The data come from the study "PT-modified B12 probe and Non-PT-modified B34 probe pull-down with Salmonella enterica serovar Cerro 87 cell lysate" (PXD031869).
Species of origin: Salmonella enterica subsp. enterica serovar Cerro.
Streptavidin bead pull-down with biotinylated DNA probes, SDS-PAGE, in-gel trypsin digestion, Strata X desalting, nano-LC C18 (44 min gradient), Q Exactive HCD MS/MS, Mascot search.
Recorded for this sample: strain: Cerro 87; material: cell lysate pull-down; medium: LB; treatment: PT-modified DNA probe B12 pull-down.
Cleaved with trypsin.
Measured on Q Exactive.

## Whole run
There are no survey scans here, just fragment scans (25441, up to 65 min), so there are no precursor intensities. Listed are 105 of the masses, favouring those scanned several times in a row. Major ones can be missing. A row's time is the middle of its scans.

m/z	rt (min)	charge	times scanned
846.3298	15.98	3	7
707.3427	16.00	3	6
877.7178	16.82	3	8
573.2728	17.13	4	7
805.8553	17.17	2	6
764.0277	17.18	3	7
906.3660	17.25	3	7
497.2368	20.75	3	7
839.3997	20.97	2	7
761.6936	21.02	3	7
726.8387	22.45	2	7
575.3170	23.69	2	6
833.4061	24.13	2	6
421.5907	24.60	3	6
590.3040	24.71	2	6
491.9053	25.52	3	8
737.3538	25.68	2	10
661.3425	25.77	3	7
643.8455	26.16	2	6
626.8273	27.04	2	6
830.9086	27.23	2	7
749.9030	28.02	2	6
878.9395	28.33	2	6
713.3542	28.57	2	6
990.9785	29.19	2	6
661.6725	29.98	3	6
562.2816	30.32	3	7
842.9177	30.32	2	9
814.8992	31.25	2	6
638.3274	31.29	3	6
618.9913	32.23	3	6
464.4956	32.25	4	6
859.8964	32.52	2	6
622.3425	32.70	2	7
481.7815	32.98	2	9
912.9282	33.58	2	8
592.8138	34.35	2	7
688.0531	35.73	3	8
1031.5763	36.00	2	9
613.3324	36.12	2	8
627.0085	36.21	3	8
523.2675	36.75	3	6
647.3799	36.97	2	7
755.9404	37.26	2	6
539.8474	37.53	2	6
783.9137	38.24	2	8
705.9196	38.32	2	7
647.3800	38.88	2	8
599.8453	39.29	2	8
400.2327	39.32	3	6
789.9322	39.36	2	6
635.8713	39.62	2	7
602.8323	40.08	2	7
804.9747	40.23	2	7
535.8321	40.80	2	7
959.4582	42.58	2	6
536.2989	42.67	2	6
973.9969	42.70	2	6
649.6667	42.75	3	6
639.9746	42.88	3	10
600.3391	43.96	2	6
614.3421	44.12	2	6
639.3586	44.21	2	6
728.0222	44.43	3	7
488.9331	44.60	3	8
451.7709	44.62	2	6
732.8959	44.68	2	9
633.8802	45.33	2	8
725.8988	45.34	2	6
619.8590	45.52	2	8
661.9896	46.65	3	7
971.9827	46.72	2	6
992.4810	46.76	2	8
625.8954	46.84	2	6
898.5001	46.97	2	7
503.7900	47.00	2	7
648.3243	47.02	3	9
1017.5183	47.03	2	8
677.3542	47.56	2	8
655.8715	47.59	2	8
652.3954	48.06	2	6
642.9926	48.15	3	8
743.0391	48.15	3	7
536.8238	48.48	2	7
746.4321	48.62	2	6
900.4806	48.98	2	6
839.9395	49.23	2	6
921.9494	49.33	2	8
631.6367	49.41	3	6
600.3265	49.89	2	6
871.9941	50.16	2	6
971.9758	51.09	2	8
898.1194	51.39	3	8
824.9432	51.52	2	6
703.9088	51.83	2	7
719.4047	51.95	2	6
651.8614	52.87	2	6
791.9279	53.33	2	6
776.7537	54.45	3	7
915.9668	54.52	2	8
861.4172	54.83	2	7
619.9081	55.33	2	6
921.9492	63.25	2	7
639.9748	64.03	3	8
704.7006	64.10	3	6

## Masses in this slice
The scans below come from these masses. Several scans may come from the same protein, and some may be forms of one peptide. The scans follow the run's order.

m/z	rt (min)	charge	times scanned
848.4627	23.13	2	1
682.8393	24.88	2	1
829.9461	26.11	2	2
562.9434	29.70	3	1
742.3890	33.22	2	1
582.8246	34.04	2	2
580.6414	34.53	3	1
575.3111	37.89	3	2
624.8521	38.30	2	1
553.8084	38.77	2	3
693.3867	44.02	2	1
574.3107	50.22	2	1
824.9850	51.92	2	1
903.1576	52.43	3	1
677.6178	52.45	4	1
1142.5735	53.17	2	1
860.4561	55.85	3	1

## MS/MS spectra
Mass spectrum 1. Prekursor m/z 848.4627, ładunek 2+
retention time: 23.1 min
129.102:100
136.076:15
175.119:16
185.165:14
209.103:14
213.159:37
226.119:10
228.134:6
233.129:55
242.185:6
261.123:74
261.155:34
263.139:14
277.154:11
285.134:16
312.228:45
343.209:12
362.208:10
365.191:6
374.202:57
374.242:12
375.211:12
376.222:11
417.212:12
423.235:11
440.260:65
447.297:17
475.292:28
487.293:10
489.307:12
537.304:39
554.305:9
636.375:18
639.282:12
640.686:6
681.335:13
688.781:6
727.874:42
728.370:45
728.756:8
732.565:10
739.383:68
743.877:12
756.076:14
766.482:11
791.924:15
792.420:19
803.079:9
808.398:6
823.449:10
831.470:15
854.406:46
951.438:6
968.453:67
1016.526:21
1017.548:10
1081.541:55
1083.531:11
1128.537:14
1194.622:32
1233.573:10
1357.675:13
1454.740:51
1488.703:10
Match: no peptide assigned

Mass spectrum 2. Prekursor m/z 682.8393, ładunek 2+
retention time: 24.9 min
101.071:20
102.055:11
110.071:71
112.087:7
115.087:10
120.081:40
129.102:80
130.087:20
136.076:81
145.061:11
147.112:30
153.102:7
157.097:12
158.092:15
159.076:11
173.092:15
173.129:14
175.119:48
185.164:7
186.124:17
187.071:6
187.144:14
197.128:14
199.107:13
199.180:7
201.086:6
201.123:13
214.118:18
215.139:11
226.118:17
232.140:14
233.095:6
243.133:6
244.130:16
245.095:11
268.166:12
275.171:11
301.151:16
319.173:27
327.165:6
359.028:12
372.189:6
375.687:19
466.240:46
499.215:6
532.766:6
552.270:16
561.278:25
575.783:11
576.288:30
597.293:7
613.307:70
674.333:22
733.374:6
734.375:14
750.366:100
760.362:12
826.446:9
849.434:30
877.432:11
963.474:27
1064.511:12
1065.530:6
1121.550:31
Match: SGVGTNVHFFSGR
Confidence in the match: 99%
Other candidates: none found
Source protein: Glycosyltransferase family 1 protein (A6E75_02400, A0A2T9Q993)
Peak annotations: 110.07 (imm(H)); 112.09 (imm(R-17)); 120.08 (imm(F)); 129.10 (internal GV-28); 145.06 (b2); 157.10 (internal GV); 158.09 (y1-17); 159.08 (internal GT); 175.12 (y1); 186.12 (internal NV-28); 214.12 (internal NV); 226.12 (b3-18); 232.14 (y2); 244.13 (b3); 301.15 (b4); 319.17 (y3); 372.19 (internal VGTN); 375.69 (y6^2); 466.24 (y4); 499.22 (b6-17); 532.77 (y9^2); 552.27 (y10-18^2); 561.28 (y10^2); 597.29 (b7-18); 613.31 (y5); 674.33 (prec-17^2); 750.37 (y6); 849.43 (y7); 963.47 (y8); 1121.55 (y10)

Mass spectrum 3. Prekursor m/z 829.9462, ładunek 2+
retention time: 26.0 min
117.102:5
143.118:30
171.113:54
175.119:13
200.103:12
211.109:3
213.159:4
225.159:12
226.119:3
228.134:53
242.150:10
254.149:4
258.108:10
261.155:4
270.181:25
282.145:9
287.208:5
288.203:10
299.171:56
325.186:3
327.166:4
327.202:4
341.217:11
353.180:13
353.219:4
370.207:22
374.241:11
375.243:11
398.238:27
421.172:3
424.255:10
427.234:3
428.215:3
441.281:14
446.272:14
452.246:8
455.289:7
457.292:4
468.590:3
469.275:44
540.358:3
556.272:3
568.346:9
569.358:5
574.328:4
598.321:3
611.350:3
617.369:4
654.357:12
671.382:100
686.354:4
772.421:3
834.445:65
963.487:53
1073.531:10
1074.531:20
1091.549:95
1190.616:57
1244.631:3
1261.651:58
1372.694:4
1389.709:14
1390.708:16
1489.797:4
Match: AVVQAVQEYPQGTLR
Confidence in the match: 99%
Other candidates: none found
Source protein: LysR family transcriptional regulator (A6E75_08495, A0A2T9QBG3)
Peak annotations: 143.12 (a2); 171.11 (b2); 175.12 (y1); 200.10 (internal QA); 226.12 (internal PQ); 228.13 (internal VQ); 258.11 (internal QE); 270.18 (b3); 288.20 (y2); 299.17 (internal VQA); 327.20 (internal VVQ); 398.24 (b4); 421.17 (internal QEY); 428.22 (internal AVQE); 441.28 (a5); 446.27 (y4); 452.25 (b5-17); 469.28 (b5); 568.35 (b6); 574.33 (y5); 654.36 (y6-17); 671.38 (y6); 686.35 (y12-18^2); 834.45 (y7); 963.49 (y8); 1073.53 (y9-18); 1091.55 (y9); 1190.62 (y10); 1244.63 (y11-17); 1261.65 (y11); 1372.69 (y12-17); 1389.71 (y12); 1390.71 (y12 isotope)

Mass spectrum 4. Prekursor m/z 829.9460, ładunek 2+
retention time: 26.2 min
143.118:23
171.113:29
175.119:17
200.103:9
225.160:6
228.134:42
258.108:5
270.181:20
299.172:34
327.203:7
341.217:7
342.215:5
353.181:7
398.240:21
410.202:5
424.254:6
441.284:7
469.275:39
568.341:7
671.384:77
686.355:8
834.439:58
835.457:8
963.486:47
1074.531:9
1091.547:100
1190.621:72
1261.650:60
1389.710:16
Same precursor as scan 3 and at about the same time. Recurring here: that scan's y1, y6, y7, y8, y9, y10, y11 and y12.
Match: AVVQAVQEYPQGTLR
Confidence in the match: 99%
Other candidates: none found
Source protein: LysR family transcriptional regulator (A6E75_08495, A0A2T9QBG3)
Peak annotations: 143.12 (a2); 171.11 (b2); 175.12 (y1); 200.10 (internal QA); 228.13 (internal VQ); 258.11 (internal QE); 270.18 (b3); 299.17 (internal VQA); 327.20 (internal VVQ); 398.24 (b4); 441.28 (a5); 469.28 (b5); 568.34 (b6); 671.38 (y6); 686.36 (y12-18^2); 834.44 (y7); 963.49 (y8); 1074.53 (y9-17); 1091.55 (y9); 1190.62 (y10); 1261.65 (y11); 1389.71 (y12)

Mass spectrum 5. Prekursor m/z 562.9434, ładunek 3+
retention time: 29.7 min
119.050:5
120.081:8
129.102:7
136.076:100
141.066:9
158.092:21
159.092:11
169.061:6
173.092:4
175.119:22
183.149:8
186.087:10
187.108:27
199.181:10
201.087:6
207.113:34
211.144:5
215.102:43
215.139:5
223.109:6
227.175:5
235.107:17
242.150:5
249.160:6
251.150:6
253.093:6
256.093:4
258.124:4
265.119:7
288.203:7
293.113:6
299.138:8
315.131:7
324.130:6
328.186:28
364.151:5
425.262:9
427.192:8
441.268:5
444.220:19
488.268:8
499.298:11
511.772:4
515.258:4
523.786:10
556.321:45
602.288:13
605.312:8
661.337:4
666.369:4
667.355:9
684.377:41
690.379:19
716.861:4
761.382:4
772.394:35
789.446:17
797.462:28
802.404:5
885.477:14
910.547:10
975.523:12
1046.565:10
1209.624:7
Match: NAEYYAWVQHHLR
Confidence in the match: 99%
Other candidates: none found
Source protein: Glycosyltransferase family 1 protein (A6E75_02400, A0A2T9Q993)
Peak annotations: 136.08 (imm(Y)); 158.09 (a2); 159.09 (imm(W)); 169.06 (b2-17); 175.12 (y1); 186.09 (b2); 288.20 (y2); 315.13 (b3); 425.26 (y3); 488.27 (y7^2); 523.79 (y8^2); 605.31 (y9^2); 690.38 (y5); 789.45 (y6); 975.52 (y7); 1046.57 (y8); 1209.62 (y9)
Another precursor seems to contribute: YAEIADHLGLSAPGDR (3+, m/z 562.28): 235.11 (b2); 364.15 (b3); 444.22 (y4); 515.26 (y5); 602.29 (y6); 772.39 (y8); 885.48 (y9)

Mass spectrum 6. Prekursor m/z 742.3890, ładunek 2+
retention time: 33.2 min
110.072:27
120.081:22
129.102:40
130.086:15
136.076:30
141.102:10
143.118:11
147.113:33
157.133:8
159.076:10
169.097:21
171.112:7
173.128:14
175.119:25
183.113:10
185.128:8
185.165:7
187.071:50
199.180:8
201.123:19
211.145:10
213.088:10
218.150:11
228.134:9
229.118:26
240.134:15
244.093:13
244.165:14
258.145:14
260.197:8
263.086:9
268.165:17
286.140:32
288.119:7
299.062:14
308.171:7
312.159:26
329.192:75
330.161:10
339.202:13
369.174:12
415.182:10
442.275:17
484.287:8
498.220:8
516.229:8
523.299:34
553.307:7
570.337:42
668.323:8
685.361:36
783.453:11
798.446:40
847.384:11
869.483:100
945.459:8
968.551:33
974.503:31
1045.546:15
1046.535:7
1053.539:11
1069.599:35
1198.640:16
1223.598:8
Match: GEVETVALDQLPGR
Confidence in the match: 99%
Other candidates: none found
Source protein: Inducible lysine decarboxylase (ldcC, A0A2T9Q818)
Peak annotations: 143.12 (internal VA-28); 157.13 (internal AL-28); 159.08 (a2); 171.11 (internal VA); 173.13 (internal TV-28); 175.12 (y1); 183.11 (internal TV-18); 185.13 (internal AL); 187.07 (b2); 201.12 (internal TV); 211.15 (internal LP); 229.12 (internal EV); 244.09 (internal DQ); 258.15 (a3); 268.17 (internal LPG); 286.14 (b3); 329.19 (y3); 339.20 (internal QLP); 415.18 (b4); 442.28 (y4); 498.22 (b5-18); 516.23 (b5); 553.31 (y5-17); 570.34 (y5); 668.32 (b7-18); 685.36 (y6); 798.45 (y7); 869.48 (y8); 968.55 (y9); 1069.60 (y10); 1198.64 (y11)

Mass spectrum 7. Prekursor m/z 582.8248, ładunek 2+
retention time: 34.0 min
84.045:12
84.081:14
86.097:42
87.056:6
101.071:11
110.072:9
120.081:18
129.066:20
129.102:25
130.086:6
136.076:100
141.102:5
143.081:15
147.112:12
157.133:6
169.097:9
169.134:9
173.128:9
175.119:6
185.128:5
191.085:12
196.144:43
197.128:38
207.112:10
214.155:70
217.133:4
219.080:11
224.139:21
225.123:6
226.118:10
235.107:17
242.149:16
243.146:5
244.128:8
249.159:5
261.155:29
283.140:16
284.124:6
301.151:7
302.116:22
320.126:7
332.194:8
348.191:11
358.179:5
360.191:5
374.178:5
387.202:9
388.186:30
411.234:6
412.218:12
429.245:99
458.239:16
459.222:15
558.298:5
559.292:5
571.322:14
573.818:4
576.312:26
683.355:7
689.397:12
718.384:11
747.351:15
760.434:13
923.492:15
Match: QIYALFPANK
Confidence in the match: 99%
Other candidates: none found
Source protein: LysR family transcriptional regulator (A6E75_08495, A0A2T9QBG3)
Peak annotations: 84.05 (imm(Q-17)); 84.08 (imm(K-17)); 86.10 (imm(L/I)); 87.06 (imm(N)); 101.07 (a1); 120.08 (imm(F)); 129.10 (y1-18); 130.09 (y1-17); 136.08 (imm(Y)); 141.10 (internal PA-28); 147.11 (y1); 157.13 (internal AL-28); 169.10 (internal PA); 185.13 (internal AL); 207.11 (internal YA-28); 214.16 (a2); 224.14 (b2-18); 225.12 (b2-17); 235.11 (internal YA); 242.15 (b2); 243.15 (y2-18); 244.13 (y2-17); 261.16 (y2); 283.14 (internal PAN); 332.19 (y3); 348.19 (internal IYA); 387.20 (b3-18); 388.19 (b3-17); 411.23 (y4-18); 412.22 (y4-17); 429.25 (y4); 458.24 (b4-18); 459.22 (b4-17); 559.29 (y5-17); 571.32 (b5-18); 573.82 (prec-18^2); 576.31 (y5); 689.40 (y6); 718.38 (b6-18); 760.43 (y7); 923.49 (y8)

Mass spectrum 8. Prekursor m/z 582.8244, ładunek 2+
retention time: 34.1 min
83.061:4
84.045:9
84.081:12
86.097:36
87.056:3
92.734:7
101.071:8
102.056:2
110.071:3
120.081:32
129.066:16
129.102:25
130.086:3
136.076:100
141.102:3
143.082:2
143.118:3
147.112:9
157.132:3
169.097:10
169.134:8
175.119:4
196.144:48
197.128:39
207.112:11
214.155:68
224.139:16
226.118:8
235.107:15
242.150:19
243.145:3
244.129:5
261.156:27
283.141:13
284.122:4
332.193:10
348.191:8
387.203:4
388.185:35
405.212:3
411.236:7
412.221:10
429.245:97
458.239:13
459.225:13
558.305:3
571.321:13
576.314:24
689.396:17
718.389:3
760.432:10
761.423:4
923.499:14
Same precursor as scan 7 and at about the same time. Shared peaks include scan 7's y1, y2, y3, y4, y5, y6, y7 and y8.
Match: QIYALFPANK
Confidence in the match: 99%
Other candidates: none found
Source protein: LysR family transcriptional regulator (A6E75_08495, A0A2T9QBG3)
Peak annotations: 84.05 (imm(Q-17)); 84.08 (imm(K-17)); 86.10 (imm(L/I)); 87.06 (imm(N)); 101.07 (a1); 120.08 (imm(F)); 129.10 (y1-18); 130.09 (y1-17); 136.08 (imm(Y)); 141.10 (internal PA-28); 147.11 (y1); 169.10 (internal PA); 207.11 (internal YA-28); 214.16 (a2); 224.14 (b2-18); 235.11 (internal YA); 242.15 (b2); 243.15 (y2-18); 244.13 (y2-17); 261.16 (y2); 283.14 (internal PAN); 332.19 (y3); 348.19 (internal IYA); 387.20 (b3-18); 388.19 (b3-17); 405.21 (b3); 411.24 (y4-18); 412.22 (y4-17); 429.25 (y4); 458.24 (b4-18); 459.23 (b4-17); 571.32 (b5-18); 576.31 (y5); 689.40 (y6); 718.39 (b6-18); 760.43 (y7); 923.50 (y8)

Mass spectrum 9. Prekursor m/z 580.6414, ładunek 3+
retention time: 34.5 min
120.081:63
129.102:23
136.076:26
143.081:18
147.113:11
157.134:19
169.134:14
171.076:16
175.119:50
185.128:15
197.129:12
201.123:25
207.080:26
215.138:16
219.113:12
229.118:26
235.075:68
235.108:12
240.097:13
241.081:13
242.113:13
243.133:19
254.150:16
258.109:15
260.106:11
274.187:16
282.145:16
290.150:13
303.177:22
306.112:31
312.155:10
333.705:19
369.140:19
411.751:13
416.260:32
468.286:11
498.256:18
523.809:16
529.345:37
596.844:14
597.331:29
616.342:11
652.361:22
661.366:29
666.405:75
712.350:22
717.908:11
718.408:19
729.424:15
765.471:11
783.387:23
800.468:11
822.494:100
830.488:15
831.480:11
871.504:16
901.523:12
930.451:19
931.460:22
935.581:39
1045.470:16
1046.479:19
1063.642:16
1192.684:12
Match: M(ox)SALEEQLGVHLIQR
Confidence in the match: 99%
Other candidates: none found
Source protein: LysR family transcriptional regulator (A6E75_08495, A0A2T9QBG3)
Peak annotations: 157.13 (internal AL-28); 171.08 (b2-64); 175.12 (y1); 185.13 (internal AL); 207.08 (a2); 215.14 (internal LE-28); 235.08 (b2); 240.10 (internal EQ-18); 242.11 (b3-64); 243.13 (internal LE); 258.11 (internal EQ); 303.18 (y2); 306.11 (b3); 333.71 (y5^2); 411.75 (y7^2); 416.26 (y3); 523.81 (y9-17^2); 529.35 (y4); 596.84 (y10^2); 652.36 (y11-18^2); 661.37 (y11^2); 666.41 (y5); 717.91 (y12^2); 765.47 (y6); 822.49 (y7); 935.58 (y8); 1063.64 (y9); 1192.68 (y10)

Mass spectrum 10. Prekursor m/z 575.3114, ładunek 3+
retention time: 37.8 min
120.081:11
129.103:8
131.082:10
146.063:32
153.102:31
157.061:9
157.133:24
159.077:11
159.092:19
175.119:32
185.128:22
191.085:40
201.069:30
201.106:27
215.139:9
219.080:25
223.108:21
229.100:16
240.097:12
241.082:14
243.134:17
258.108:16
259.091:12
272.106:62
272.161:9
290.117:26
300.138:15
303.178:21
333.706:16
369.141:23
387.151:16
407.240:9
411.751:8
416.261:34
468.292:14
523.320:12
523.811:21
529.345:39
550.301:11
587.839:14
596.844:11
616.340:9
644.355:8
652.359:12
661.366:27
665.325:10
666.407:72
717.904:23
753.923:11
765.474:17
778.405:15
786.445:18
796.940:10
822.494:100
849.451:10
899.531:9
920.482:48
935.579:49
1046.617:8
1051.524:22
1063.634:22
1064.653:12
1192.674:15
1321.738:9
Against scan 9, the neutral mass is about 15.99 Da lighter. The peaks in common include that scan's y7, y7^2, y8, y9, y10, y10^2, y11^2 and y12^2. Shifted by that mass: scan 9's b2 to 219.08, b3 to 290.12.
Match: MSALEEQLGVHLIQR
Confidence in the match: 99%
Other candidates: none found
Source protein: LysR family transcriptional regulator (A6E75_08495, A0A2T9QBG3)
Peak annotations: 131.08 (internal SA-28); 157.13 (internal AL-28); 159.08 (internal SA); 175.12 (y1); 185.13 (internal AL); 191.09 (a2); 201.07 (b2-18); 215.14 (internal LE-28); 219.08 (b2); 240.10 (internal EQ-18); 241.08 (internal EE-18); 243.13 (internal LE); 258.11 (internal EQ); 259.09 (internal EE); 272.11 (b3-18); 272.16 (internal SAL); 290.12 (b3); 303.18 (y2); 333.71 (y5^2); 369.14 (internal EEQ-18); 387.15 (internal EEQ); 407.24 (internal LGVH); 411.75 (y7^2); 416.26 (y3); 468.29 (y8^2); 523.81 (y9-17^2); 529.35 (y4); 587.84 (y10-18^2); 596.84 (y10^2); 652.36 (y11-18^2); 661.37 (y11^2); 666.41 (y5); 717.90 (y12^2); 765.47 (y6); 796.94 (y14^2); 822.49 (y7); 935.58 (y8); 1046.62 (y9-17); 1063.63 (y9); 1192.67 (y10)

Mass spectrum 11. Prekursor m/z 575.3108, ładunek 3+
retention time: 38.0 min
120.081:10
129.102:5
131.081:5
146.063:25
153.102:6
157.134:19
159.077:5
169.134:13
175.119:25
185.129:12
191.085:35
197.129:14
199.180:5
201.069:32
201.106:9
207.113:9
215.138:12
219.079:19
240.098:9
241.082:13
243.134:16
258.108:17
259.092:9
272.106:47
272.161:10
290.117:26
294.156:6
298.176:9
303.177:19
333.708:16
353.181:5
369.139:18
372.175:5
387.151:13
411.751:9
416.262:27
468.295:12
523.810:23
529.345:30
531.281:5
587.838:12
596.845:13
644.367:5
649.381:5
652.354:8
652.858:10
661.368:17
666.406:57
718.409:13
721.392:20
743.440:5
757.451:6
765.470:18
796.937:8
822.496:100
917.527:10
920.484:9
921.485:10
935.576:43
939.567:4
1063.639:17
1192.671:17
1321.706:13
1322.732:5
The same precursor as scan 10 and at about the same time. Recurring here: that scan's y7^2, y8, y8^2, y9, y10, y10^2, y11^2 and y14^2.
Match: MSALEEQLGVHLIQR
Confidence in the match: 99%
Other candidates: none found
Source protein: LysR family transcriptional regulator (A6E75_08495, A0A2T9QBG3)
Peak annotations: 131.08 (internal SA-28); 157.13 (internal AL-28); 159.08 (internal SA); 175.12 (y1); 185.13 (internal AL); 191.09 (a2); 201.07 (b2-18); 215.14 (internal LE-28); 219.08 (b2); 240.10 (internal EQ-18); 241.08 (internal EE-18); 243.13 (internal LE); 258.11 (internal EQ); 259.09 (internal EE); 272.11 (b3-18); 272.16 (internal SAL); 290.12 (b3); 294.16 (internal GVH); 303.18 (y2); 333.71 (y5^2); 369.14 (internal EEQ-18); 372.18 (internal LEE); 387.15 (internal EEQ); 411.75 (y7^2); 416.26 (y3); 468.30 (y8^2); 523.81 (y9-17^2); 529.35 (y4); 587.84 (y10-18^2); 596.85 (y10^2); 649.38 (y5-17); 652.35 (y11-18^2); 652.86 (y11-17^2); 661.37 (y11^2); 666.41 (y5); 765.47 (y6); 796.94 (y14^2); 822.50 (y7); 935.58 (y8); 1063.64 (y9); 1192.67 (y10); 1321.71 (y11)

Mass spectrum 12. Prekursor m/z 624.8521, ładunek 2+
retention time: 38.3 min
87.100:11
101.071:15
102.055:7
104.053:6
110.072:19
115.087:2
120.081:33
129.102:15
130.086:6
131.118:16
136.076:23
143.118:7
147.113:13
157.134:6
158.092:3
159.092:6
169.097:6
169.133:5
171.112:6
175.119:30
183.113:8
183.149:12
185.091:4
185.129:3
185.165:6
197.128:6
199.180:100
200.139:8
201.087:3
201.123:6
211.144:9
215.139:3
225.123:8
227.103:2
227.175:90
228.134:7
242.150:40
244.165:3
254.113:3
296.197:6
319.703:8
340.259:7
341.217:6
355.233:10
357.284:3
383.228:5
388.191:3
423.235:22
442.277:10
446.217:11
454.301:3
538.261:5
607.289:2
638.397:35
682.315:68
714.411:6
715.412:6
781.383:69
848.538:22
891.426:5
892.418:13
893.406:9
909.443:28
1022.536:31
Match: LLLQVGSDFTR
Confidence in the match: 99%
Other candidates: none found
Source protein: Glycosyltransferase family 1 protein (A6E75_02400, A0A2T9Q993)
Peak annotations: 101.07 (imm(Q)); 120.08 (imm(F)); 158.09 (y1-17); 175.12 (y1); 199.18 (a2); 200.14 (internal QV-28); 227.18 (b2); 228.13 (internal QV); 242.15 (internal LQ); 340.26 (b3); 341.22 (internal LQV); 355.23 (internal LLQ); 423.24 (y3); 446.22 (y8-18^2); 454.30 (internal LLQV); 538.26 (y4); 607.29 (y5-18); 682.32 (y6); 781.38 (y7); 891.43 (y8-18); 892.42 (y8-17); 909.44 (y8); 1022.54 (y9)

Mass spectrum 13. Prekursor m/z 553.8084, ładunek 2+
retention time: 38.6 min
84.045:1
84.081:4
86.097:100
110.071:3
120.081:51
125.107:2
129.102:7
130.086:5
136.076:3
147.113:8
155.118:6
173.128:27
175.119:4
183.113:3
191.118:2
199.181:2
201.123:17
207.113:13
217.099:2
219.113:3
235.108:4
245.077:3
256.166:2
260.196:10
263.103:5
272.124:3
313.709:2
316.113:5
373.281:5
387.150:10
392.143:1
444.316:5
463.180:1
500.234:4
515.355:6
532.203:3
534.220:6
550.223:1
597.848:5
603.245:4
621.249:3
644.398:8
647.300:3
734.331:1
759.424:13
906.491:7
Match: TVDFSPSLIK
Confidence in the match: 90%
Other candidates: TVFDSPSLIK, 10%
The peaks leave doubt about the order of one residue pair.
Source protein: Conjugal transfer transcriptional regulator TraJ (traJ, A0A8F6N921)
Peak annotations (first sequence): 84.08 (imm(K-17)); 86.10 (imm(L/I)); 120.08 (imm(F)); 129.10 (y1-18); 130.09 (y1-17); 147.11 (y1); 173.13 (a2); 183.11 (b2-18); 201.12 (b2); 207.11 (internal FS-28); 217.10 (internal FS-18); 235.11 (internal FS); 260.20 (y2); 263.10 (internal DF); 272.12 (internal SPS); 373.28 (y3); 644.40 (y6); 647.30 (b6); 734.33 (b7); 906.49 (y8)

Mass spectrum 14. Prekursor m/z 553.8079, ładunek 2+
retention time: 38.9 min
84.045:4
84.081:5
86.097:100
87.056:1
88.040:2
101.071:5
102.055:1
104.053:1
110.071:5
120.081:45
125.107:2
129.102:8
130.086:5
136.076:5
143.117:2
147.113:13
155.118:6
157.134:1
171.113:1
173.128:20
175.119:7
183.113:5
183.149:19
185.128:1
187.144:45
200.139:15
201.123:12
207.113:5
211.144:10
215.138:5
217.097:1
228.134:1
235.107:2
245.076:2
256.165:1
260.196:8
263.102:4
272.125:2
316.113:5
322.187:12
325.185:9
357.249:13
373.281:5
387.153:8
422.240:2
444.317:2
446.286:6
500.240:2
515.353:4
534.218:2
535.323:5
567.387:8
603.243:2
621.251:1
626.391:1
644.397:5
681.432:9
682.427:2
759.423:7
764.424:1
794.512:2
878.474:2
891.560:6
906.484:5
Same precursor as scan 13 and at about the same time. The peaks in common include that scan's b2, y1, y2, y3, y6 and y8.
Match: TVDFSPSLIK
Confidence in the match: 95%
Other candidates: none found
Source protein: Conjugal transfer transcriptional regulator TraJ (traJ, A0A8F6N921)
Peak annotations: 84.08 (imm(K-17)); 86.10 (imm(L/I)); 88.04 (imm(D)); 120.08 (imm(F)); 129.10 (y1-18); 130.09 (y1-17); 147.11 (y1); 173.13 (a2); 183.11 (b2-18); 201.12 (b2); 207.11 (internal FS-28); 217.10 (internal FS-18); 235.11 (internal FS); 260.20 (y2); 263.10 (internal DF); 272.13 (internal SPS); 373.28 (y3); 626.39 (y6-18); 644.40 (y6); 906.48 (y8)
Another precursor seems to contribute: TLPLNPLPLK (2+, m/z 553.35): 215.14 (b2); 357.25 (y3); 567.39 (y5); 681.43 (y6); 794.51 (y7); 891.56 (y8)

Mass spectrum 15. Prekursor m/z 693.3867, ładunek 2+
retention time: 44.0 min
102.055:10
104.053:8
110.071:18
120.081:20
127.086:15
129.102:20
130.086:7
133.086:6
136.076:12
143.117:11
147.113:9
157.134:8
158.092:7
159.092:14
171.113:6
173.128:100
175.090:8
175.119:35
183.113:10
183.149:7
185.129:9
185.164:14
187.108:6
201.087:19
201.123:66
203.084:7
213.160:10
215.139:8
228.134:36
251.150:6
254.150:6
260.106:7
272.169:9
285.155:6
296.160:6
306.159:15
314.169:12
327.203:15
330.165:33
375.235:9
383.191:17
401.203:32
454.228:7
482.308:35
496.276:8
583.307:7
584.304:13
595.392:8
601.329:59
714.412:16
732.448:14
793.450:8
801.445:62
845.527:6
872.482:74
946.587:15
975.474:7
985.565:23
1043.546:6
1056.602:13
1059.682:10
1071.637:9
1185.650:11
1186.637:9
Match: SIEALASLPESLR
Confidence in the match: 99%
Other candidates: none found
Source protein: Glycosyltransferase family 1 protein (A6E75_02400, A0A2T9Q993)
Peak annotations: 102.06 (imm(E)); 157.13 (internal AL-28); 158.09 (y1-17); 173.13 (a2); 175.12 (y1); 183.11 (b2-18); 185.13 (internal AL); 201.09 (internal EA); 201.12 (b2); 296.16 (internal IEA-18); 314.17 (internal IEA); 330.17 (b3); 375.24 (y3); 383.19 (b4-18); 401.20 (b4); 496.28 (b5-18); 584.30 (y5-17); 601.33 (y5); 714.41 (y6); 801.45 (y7); 872.48 (y8); 985.57 (y9); 1056.60 (y10); 1185.65 (y11)

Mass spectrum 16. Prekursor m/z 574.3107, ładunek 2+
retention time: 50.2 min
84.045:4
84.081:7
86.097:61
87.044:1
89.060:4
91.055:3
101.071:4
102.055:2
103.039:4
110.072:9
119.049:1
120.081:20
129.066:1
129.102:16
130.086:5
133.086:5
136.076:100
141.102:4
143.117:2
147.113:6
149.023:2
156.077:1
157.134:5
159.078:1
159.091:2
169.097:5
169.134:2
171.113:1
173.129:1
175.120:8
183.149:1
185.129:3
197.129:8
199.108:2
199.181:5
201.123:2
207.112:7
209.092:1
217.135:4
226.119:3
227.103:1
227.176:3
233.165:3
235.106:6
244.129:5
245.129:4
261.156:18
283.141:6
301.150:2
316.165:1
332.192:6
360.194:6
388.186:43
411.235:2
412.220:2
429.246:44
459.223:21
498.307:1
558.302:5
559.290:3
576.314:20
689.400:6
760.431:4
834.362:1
Against scan 8, the neutral mass is about 17.03 Da lighter. The peaks in common include scan 8's y1, y2, y3, y4, y5, y6 and y7. Moved by the same mass: that scan's b3 to 388.19.
Match: (pyro)-QIYALFPANK
Confidence in the match: 99%
Other candidates: none found
Source protein: LysR family transcriptional regulator (A6E75_08495, A0A2T9QBG3)
Peak annotations: 84.05 (a1); 84.08 (imm(K-17)); 86.10 (imm(L/I)); 101.07 (imm(Q)); 120.08 (imm(F)); 129.10 (y1-18); 130.09 (y1-17); 136.08 (imm(Y)); 141.10 (internal PA-28); 147.11 (y1); 157.13 (internal AL-28); 169.10 (internal PA); 185.13 (internal AL); 197.13 (a2); 207.11 (b2-18); 217.14 (internal FP-28); 235.11 (internal YA); 244.13 (y2-17); 245.13 (internal FP); 261.16 (y2); 283.14 (internal PAN); 316.17 (internal FPA); 332.19 (y3); 360.19 (a3); 388.19 (b3); 411.24 (y4-18); 412.22 (y4-17); 429.25 (y4); 459.22 (b4); 559.29 (y5-17); 576.31 (y5); 689.40 (y6); 760.43 (y7)

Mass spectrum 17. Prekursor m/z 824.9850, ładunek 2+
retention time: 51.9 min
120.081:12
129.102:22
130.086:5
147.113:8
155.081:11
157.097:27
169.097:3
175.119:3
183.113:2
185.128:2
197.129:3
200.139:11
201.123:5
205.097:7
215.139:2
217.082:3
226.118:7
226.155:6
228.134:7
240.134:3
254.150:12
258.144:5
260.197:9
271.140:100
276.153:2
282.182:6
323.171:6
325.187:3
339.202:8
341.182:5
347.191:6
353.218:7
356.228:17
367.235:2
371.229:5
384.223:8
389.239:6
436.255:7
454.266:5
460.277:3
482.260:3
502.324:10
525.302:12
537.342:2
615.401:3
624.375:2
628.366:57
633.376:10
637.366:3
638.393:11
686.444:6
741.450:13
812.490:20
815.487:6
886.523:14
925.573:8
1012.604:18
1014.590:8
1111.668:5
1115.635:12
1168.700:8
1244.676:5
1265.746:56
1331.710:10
Match: GVNLPGVSIALPALAEK
Confidence in the match: 99%
Other candidates: none found
Source protein: Pyruvate kinase I (pykF, P77983)
Peak annotations: 129.10 (a2); 130.09 (y1-17); 147.11 (y1); 155.08 (internal PG); 157.10 (b2); 169.10 (internal PA); 183.11 (internal SI-18); 185.13 (internal IA); 200.14 (internal NL-28); 201.12 (internal SI); 228.13 (internal NL); 254.15 (internal PGV); 258.14 (y2-18); 271.14 (b3); 276.15 (y2); 282.18 (internal ALP); 325.19 (internal NLP); 341.18 (internal PGVS); 347.19 (y3); 353.22 (internal ALPA); 356.23 (a4); 367.24 (internal LPGV); 371.23 (internal VSIA); 384.22 (b4); 454.27 (internal PGVSI); 460.28 (y4); 482.26 (internal PALAE); 525.30 (internal PGVSIA); 624.38 (y13-18^2); 628.37 (y6); 633.38 (y13^2); 637.37 (b7); 741.45 (y7); 812.49 (y8); 925.57 (y9); 1012.60 (y10); 1111.67 (y11); 1168.70 (y12); 1265.75 (y13)
Another precursor seems to contribute: FGISETQAEAILELK (2+, m/z 824.94): 205.10 (b2); 260.20 (y2); 389.24 (y3); 502.32 (y4); 686.44 (y6); 815.49 (y7); 886.52 (y8); 1115.64 (y10); 1244.68 (y11); 1331.71 (y12)

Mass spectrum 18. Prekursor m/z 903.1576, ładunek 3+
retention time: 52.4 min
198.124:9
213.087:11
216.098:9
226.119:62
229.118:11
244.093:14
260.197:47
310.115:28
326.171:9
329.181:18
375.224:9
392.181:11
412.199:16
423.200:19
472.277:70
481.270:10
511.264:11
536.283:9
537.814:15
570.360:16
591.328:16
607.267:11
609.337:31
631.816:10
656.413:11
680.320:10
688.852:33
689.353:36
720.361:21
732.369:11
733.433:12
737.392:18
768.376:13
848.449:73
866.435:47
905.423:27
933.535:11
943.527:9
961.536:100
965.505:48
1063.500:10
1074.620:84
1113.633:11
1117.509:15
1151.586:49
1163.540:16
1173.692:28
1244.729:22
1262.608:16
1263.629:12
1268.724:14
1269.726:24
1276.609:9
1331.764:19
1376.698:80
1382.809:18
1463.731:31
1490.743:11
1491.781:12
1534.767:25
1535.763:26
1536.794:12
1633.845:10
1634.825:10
Match: KINTLYDILVASPQWVEQHPDLK
Confidence in the match: 99%
Other candidates: none found
Source protein: LysR family transcriptional regulator (A6E75_08495, A0A2T9QBG3)
Peak annotations: 198.12 (internal PQ-28); 213.09 (internal PD); 216.10 (internal NT); 226.12 (internal PQ); 229.12 (internal DI); 260.20 (y2); 326.17 (internal PDL); 329.18 (internal INT); 375.22 (y3); 392.18 (internal LYD); 412.20 (internal PQW); 472.28 (y4); 481.27 (b8^2); 511.26 (internal PQWV); 537.81 (b9^2); 570.36 (b5); 591.33 (y5-18); 609.34 (y5); 631.82 (y10-17^2); 688.85 (y11^2); 689.35 (y11^2 isotope); 720.36 (y6-17); 732.37 (y12^2); 737.39 (y6); 848.45 (b7); 866.44 (y7); 933.54 (a8); 943.53 (b8-18); 961.54 (b8); 965.51 (y8); 1074.62 (b9); 1151.59 (y9); 1173.69 (b10); 1244.73 (b11); 1262.61 (y10-17); 1331.76 (b12); 1376.70 (y11); 1463.73 (y12); 1534.77 (y13); 1535.76 (y13 isotope); 1633.85 (y14)

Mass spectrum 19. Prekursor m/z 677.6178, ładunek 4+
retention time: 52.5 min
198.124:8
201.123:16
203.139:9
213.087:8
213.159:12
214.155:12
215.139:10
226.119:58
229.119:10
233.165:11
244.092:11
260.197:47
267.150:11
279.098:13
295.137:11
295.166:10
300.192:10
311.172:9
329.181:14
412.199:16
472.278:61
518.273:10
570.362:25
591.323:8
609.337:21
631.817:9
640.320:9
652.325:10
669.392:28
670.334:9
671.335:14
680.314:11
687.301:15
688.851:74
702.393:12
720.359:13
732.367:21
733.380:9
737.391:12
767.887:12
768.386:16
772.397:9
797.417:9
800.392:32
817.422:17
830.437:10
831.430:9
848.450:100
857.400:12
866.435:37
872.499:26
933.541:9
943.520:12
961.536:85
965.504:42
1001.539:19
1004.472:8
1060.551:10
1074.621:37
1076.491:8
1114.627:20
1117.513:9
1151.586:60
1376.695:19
Same neutral mass as scan 18, in a different charge state and at about the same time. Shared peaks include scan 18's y5, y6, y7, y8, y9, y11, y11^2 and y12^2.
Match: KINTLYDILVASPQWVEQHPDLK
Confidence in the match: 99%
Other candidates: none found
Source protein: LysR family transcriptional regulator (A6E75_08495, A0A2T9QBG3)
Peak annotations: 198.12 (internal PQ-28); 201.12 (internal DI-28); 213.09 (internal PD); 213.16 (internal LV); 215.14 (internal TL); 226.12 (internal PQ); 229.12 (internal DI); 260.20 (y2); 279.10 (internal YD); 311.17 (internal INT-18); 329.18 (internal INT); 412.20 (internal PQW); 472.28 (y4); 570.36 (b5); 591.32 (y5-18); 609.34 (y5); 631.82 (y10-17^2); 640.32 (y10^2); 688.85 (y11^2); 732.37 (y12^2); 737.39 (y6); 767.89 (y13^2); 768.39 (y13^2 isotope); 817.42 (y14^2); 830.44 (b7-18); 831.43 (b7-17); 848.45 (b7); 866.44 (y7); 933.54 (a8); 943.52 (b8-18); 961.54 (b8); 965.50 (y8); 1060.55 (y18-18^2); 1074.62 (b9); 1151.59 (y9); 1376.70 (y11)

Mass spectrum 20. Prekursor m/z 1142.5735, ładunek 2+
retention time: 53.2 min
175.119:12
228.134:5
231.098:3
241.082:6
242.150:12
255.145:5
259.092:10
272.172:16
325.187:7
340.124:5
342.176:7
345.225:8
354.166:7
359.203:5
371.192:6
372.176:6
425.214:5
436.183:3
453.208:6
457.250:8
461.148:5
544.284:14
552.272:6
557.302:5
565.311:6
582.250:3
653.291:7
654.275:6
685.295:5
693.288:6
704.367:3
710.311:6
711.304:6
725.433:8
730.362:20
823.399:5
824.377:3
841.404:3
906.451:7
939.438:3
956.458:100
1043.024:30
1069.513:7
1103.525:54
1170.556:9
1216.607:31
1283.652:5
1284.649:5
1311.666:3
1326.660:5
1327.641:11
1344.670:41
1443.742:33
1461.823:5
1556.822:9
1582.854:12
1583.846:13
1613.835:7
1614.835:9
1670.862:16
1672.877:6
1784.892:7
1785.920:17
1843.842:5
Match: EELQNGGLVQLFPEWSGQPR
Confidence in the match: 65%
Other candidates: EELQNGGLVQIFPEWSGQPR, 35%
The sequence fits with Ile and with Leu.
Source protein: LysR family transcriptional regulator (A6E75_08495, A0A2T9QBG3)
Peak annotations (first sequence): 175.12 (y1); 228.13 (internal VQ); 231.10 (a2); 241.08 (b2-18); 242.15 (internal LQ); 255.15 (y2-17); 259.09 (b2); 272.17 (y2); 342.18 (internal NGGL); 354.17 (b3-18); 371.19 (internal ELQ); 372.18 (b3); 457.25 (y4); 544.28 (y5); 653.29 (b6-18); 654.28 (b6-17); 685.30 (internal PEWSGQ); 710.31 (b7-18); 730.36 (y6); 823.40 (b8-18); 824.38 (b8-17); 841.40 (b8); 939.44 (y8-17); 956.46 (y8); 1103.53 (y9); 1216.61 (y10); 1311.67 (b12-17); 1326.66 (y11-18); 1327.64 (y11-17); 1344.67 (y11); 1443.74 (y12); 1556.82 (y13); 1613.84 (y14); 1614.84 (y14 isotope); 1670.86 (y15); 1784.89 (y16)

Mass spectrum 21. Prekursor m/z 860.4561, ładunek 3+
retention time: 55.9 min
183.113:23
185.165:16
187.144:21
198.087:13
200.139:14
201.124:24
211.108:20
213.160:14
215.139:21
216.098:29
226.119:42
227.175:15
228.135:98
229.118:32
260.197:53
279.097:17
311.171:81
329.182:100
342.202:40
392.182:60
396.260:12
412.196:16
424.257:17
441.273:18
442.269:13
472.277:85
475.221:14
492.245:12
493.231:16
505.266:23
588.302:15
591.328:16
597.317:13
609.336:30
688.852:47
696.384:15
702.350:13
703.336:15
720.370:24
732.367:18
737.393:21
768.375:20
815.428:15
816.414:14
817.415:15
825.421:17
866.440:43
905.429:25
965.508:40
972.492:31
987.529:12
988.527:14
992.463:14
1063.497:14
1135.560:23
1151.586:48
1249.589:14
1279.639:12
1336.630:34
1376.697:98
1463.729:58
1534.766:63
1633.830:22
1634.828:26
Against scan 19, the neutral mass is about 128.10 Da lighter. Shared peaks include that scan's y6, y7, y8, y9, y11, y11^2, y12^2 and y14^2. Shifted by that mass: scan 19's b5 to 442.27 (b4 here).
Match: INTLYDILVASPQWVEQHPDLK
Confidence in the match: 99%
Other candidates: none found
Source protein: LysR family transcriptional regulator (A6E75_08495, A0A2T9QBG3)
Peak annotations: 185.17 (internal LV-28); 187.14 (internal TL-28); 198.09 (internal NT-18); 200.14 (a2); 201.12 (internal DI-28); 211.11 (b2-17); 213.16 (internal LV); 215.14 (internal TL); 216.10 (internal NT); 226.12 (internal PQ); 227.18 (internal IL); 228.14 (b2); 229.12 (internal DI); 260.20 (y2); 279.10 (internal YD); 311.17 (b3-18); 329.18 (b3); 342.20 (internal DIL); 392.18 (internal LYD); 412.20 (internal PQW); 424.26 (b4-18); 441.27 (internal DILV); 442.27 (b4); 472.28 (y4); 492.25 (internal NTLY); 493.23 (internal TLYD); 505.27 (internal LYDI); 588.30 (b5-17); 591.33 (y5-18); 609.34 (y5); 688.85 (y11^2); 702.35 (b6-18); 703.34 (b6-17); 732.37 (y12^2); 737.39 (y6); 815.43 (b7-18); 816.41 (b7-17); 817.42 (y14^2); 866.44 (y7); 965.51 (y8); 1151.59 (y9); 1279.64 (y10); 1376.70 (y11); 1463.73 (y12); 1534.77 (y13); 1633.83 (y14); 1634.83 (y14 isotope)

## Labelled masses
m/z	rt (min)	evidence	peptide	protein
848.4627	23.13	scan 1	unlabelled	-
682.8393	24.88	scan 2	SGVGTNVHFFSGR	Glycosyltransferase family 1 protein (A0A2T9Q993)
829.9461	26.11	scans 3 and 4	AVVQAVQEYPQGTLR	LysR family transcriptional regulator (A0A2T9QBG3)
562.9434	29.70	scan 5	NAEYYAWVQHHLR	Glycosyltransferase family 1 protein (A0A2T9Q993)
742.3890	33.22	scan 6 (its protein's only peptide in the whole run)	GEVETVALDQLPGR	ldcC (rests on one peptide)
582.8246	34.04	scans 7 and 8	QIYALFPANK	LysR family transcriptional regulator (A0A2T9QBG3)
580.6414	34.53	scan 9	M(ox)SALEEQLGVHLIQR	LysR family transcriptional regulator (A0A2T9QBG3)
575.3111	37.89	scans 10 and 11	MSALEEQLGVHLIQR	LysR family transcriptional regulator (A0A2T9QBG3)
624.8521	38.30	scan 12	LLLQVGSDFTR	Glycosyltransferase family 1 protein (A0A2T9Q993)
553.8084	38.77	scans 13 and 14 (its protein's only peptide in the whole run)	TVDFSPSLIK	traJ (rests on one peptide)
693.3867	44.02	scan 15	SIEALASLPESLR	Glycosyltransferase family 1 protein (A0A2T9Q993)
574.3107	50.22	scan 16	(pyro)-QIYALFPANK	LysR family transcriptional regulator (A0A2T9QBG3)
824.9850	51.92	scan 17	GVNLPGVSIALPALAEK	pykF
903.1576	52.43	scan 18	KINTLYDILVASPQWVEQHPDLK	LysR family transcriptional regulator (A0A2T9QBG3)
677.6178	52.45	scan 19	KINTLYDILVASPQWVEQHPDLK	LysR family transcriptional regulator (A0A2T9QBG3)
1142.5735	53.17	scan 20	EELQNGGLVQLFPEWSGQPR (I or L uncertain)	LysR family transcriptional regulator (A0A2T9QBG3)
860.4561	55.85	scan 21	INTLYDILVASPQWVEQHPDLK	LysR family transcriptional regulator (A0A2T9QBG3)

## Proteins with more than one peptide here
- Scans 2, 5, 12 and 15: 4 peptides of Glycosyltransferase family 1 protein (A6E75_02400, A0A2T9Q993). These scans cover residues 65-77, 198-208, 214-226 and 249-261 of its 374 residues.
- Scans 3, 4, 7, 8, 9, 10, 11, 16, 18, 19, 20 and 21: 6 peptides of LysR family transcriptional regulator (A6E75_08495, A0A2T9QBG3). These scans cover residues 37-51, 81-95, 159-181 and 248-277 of its 304 residues.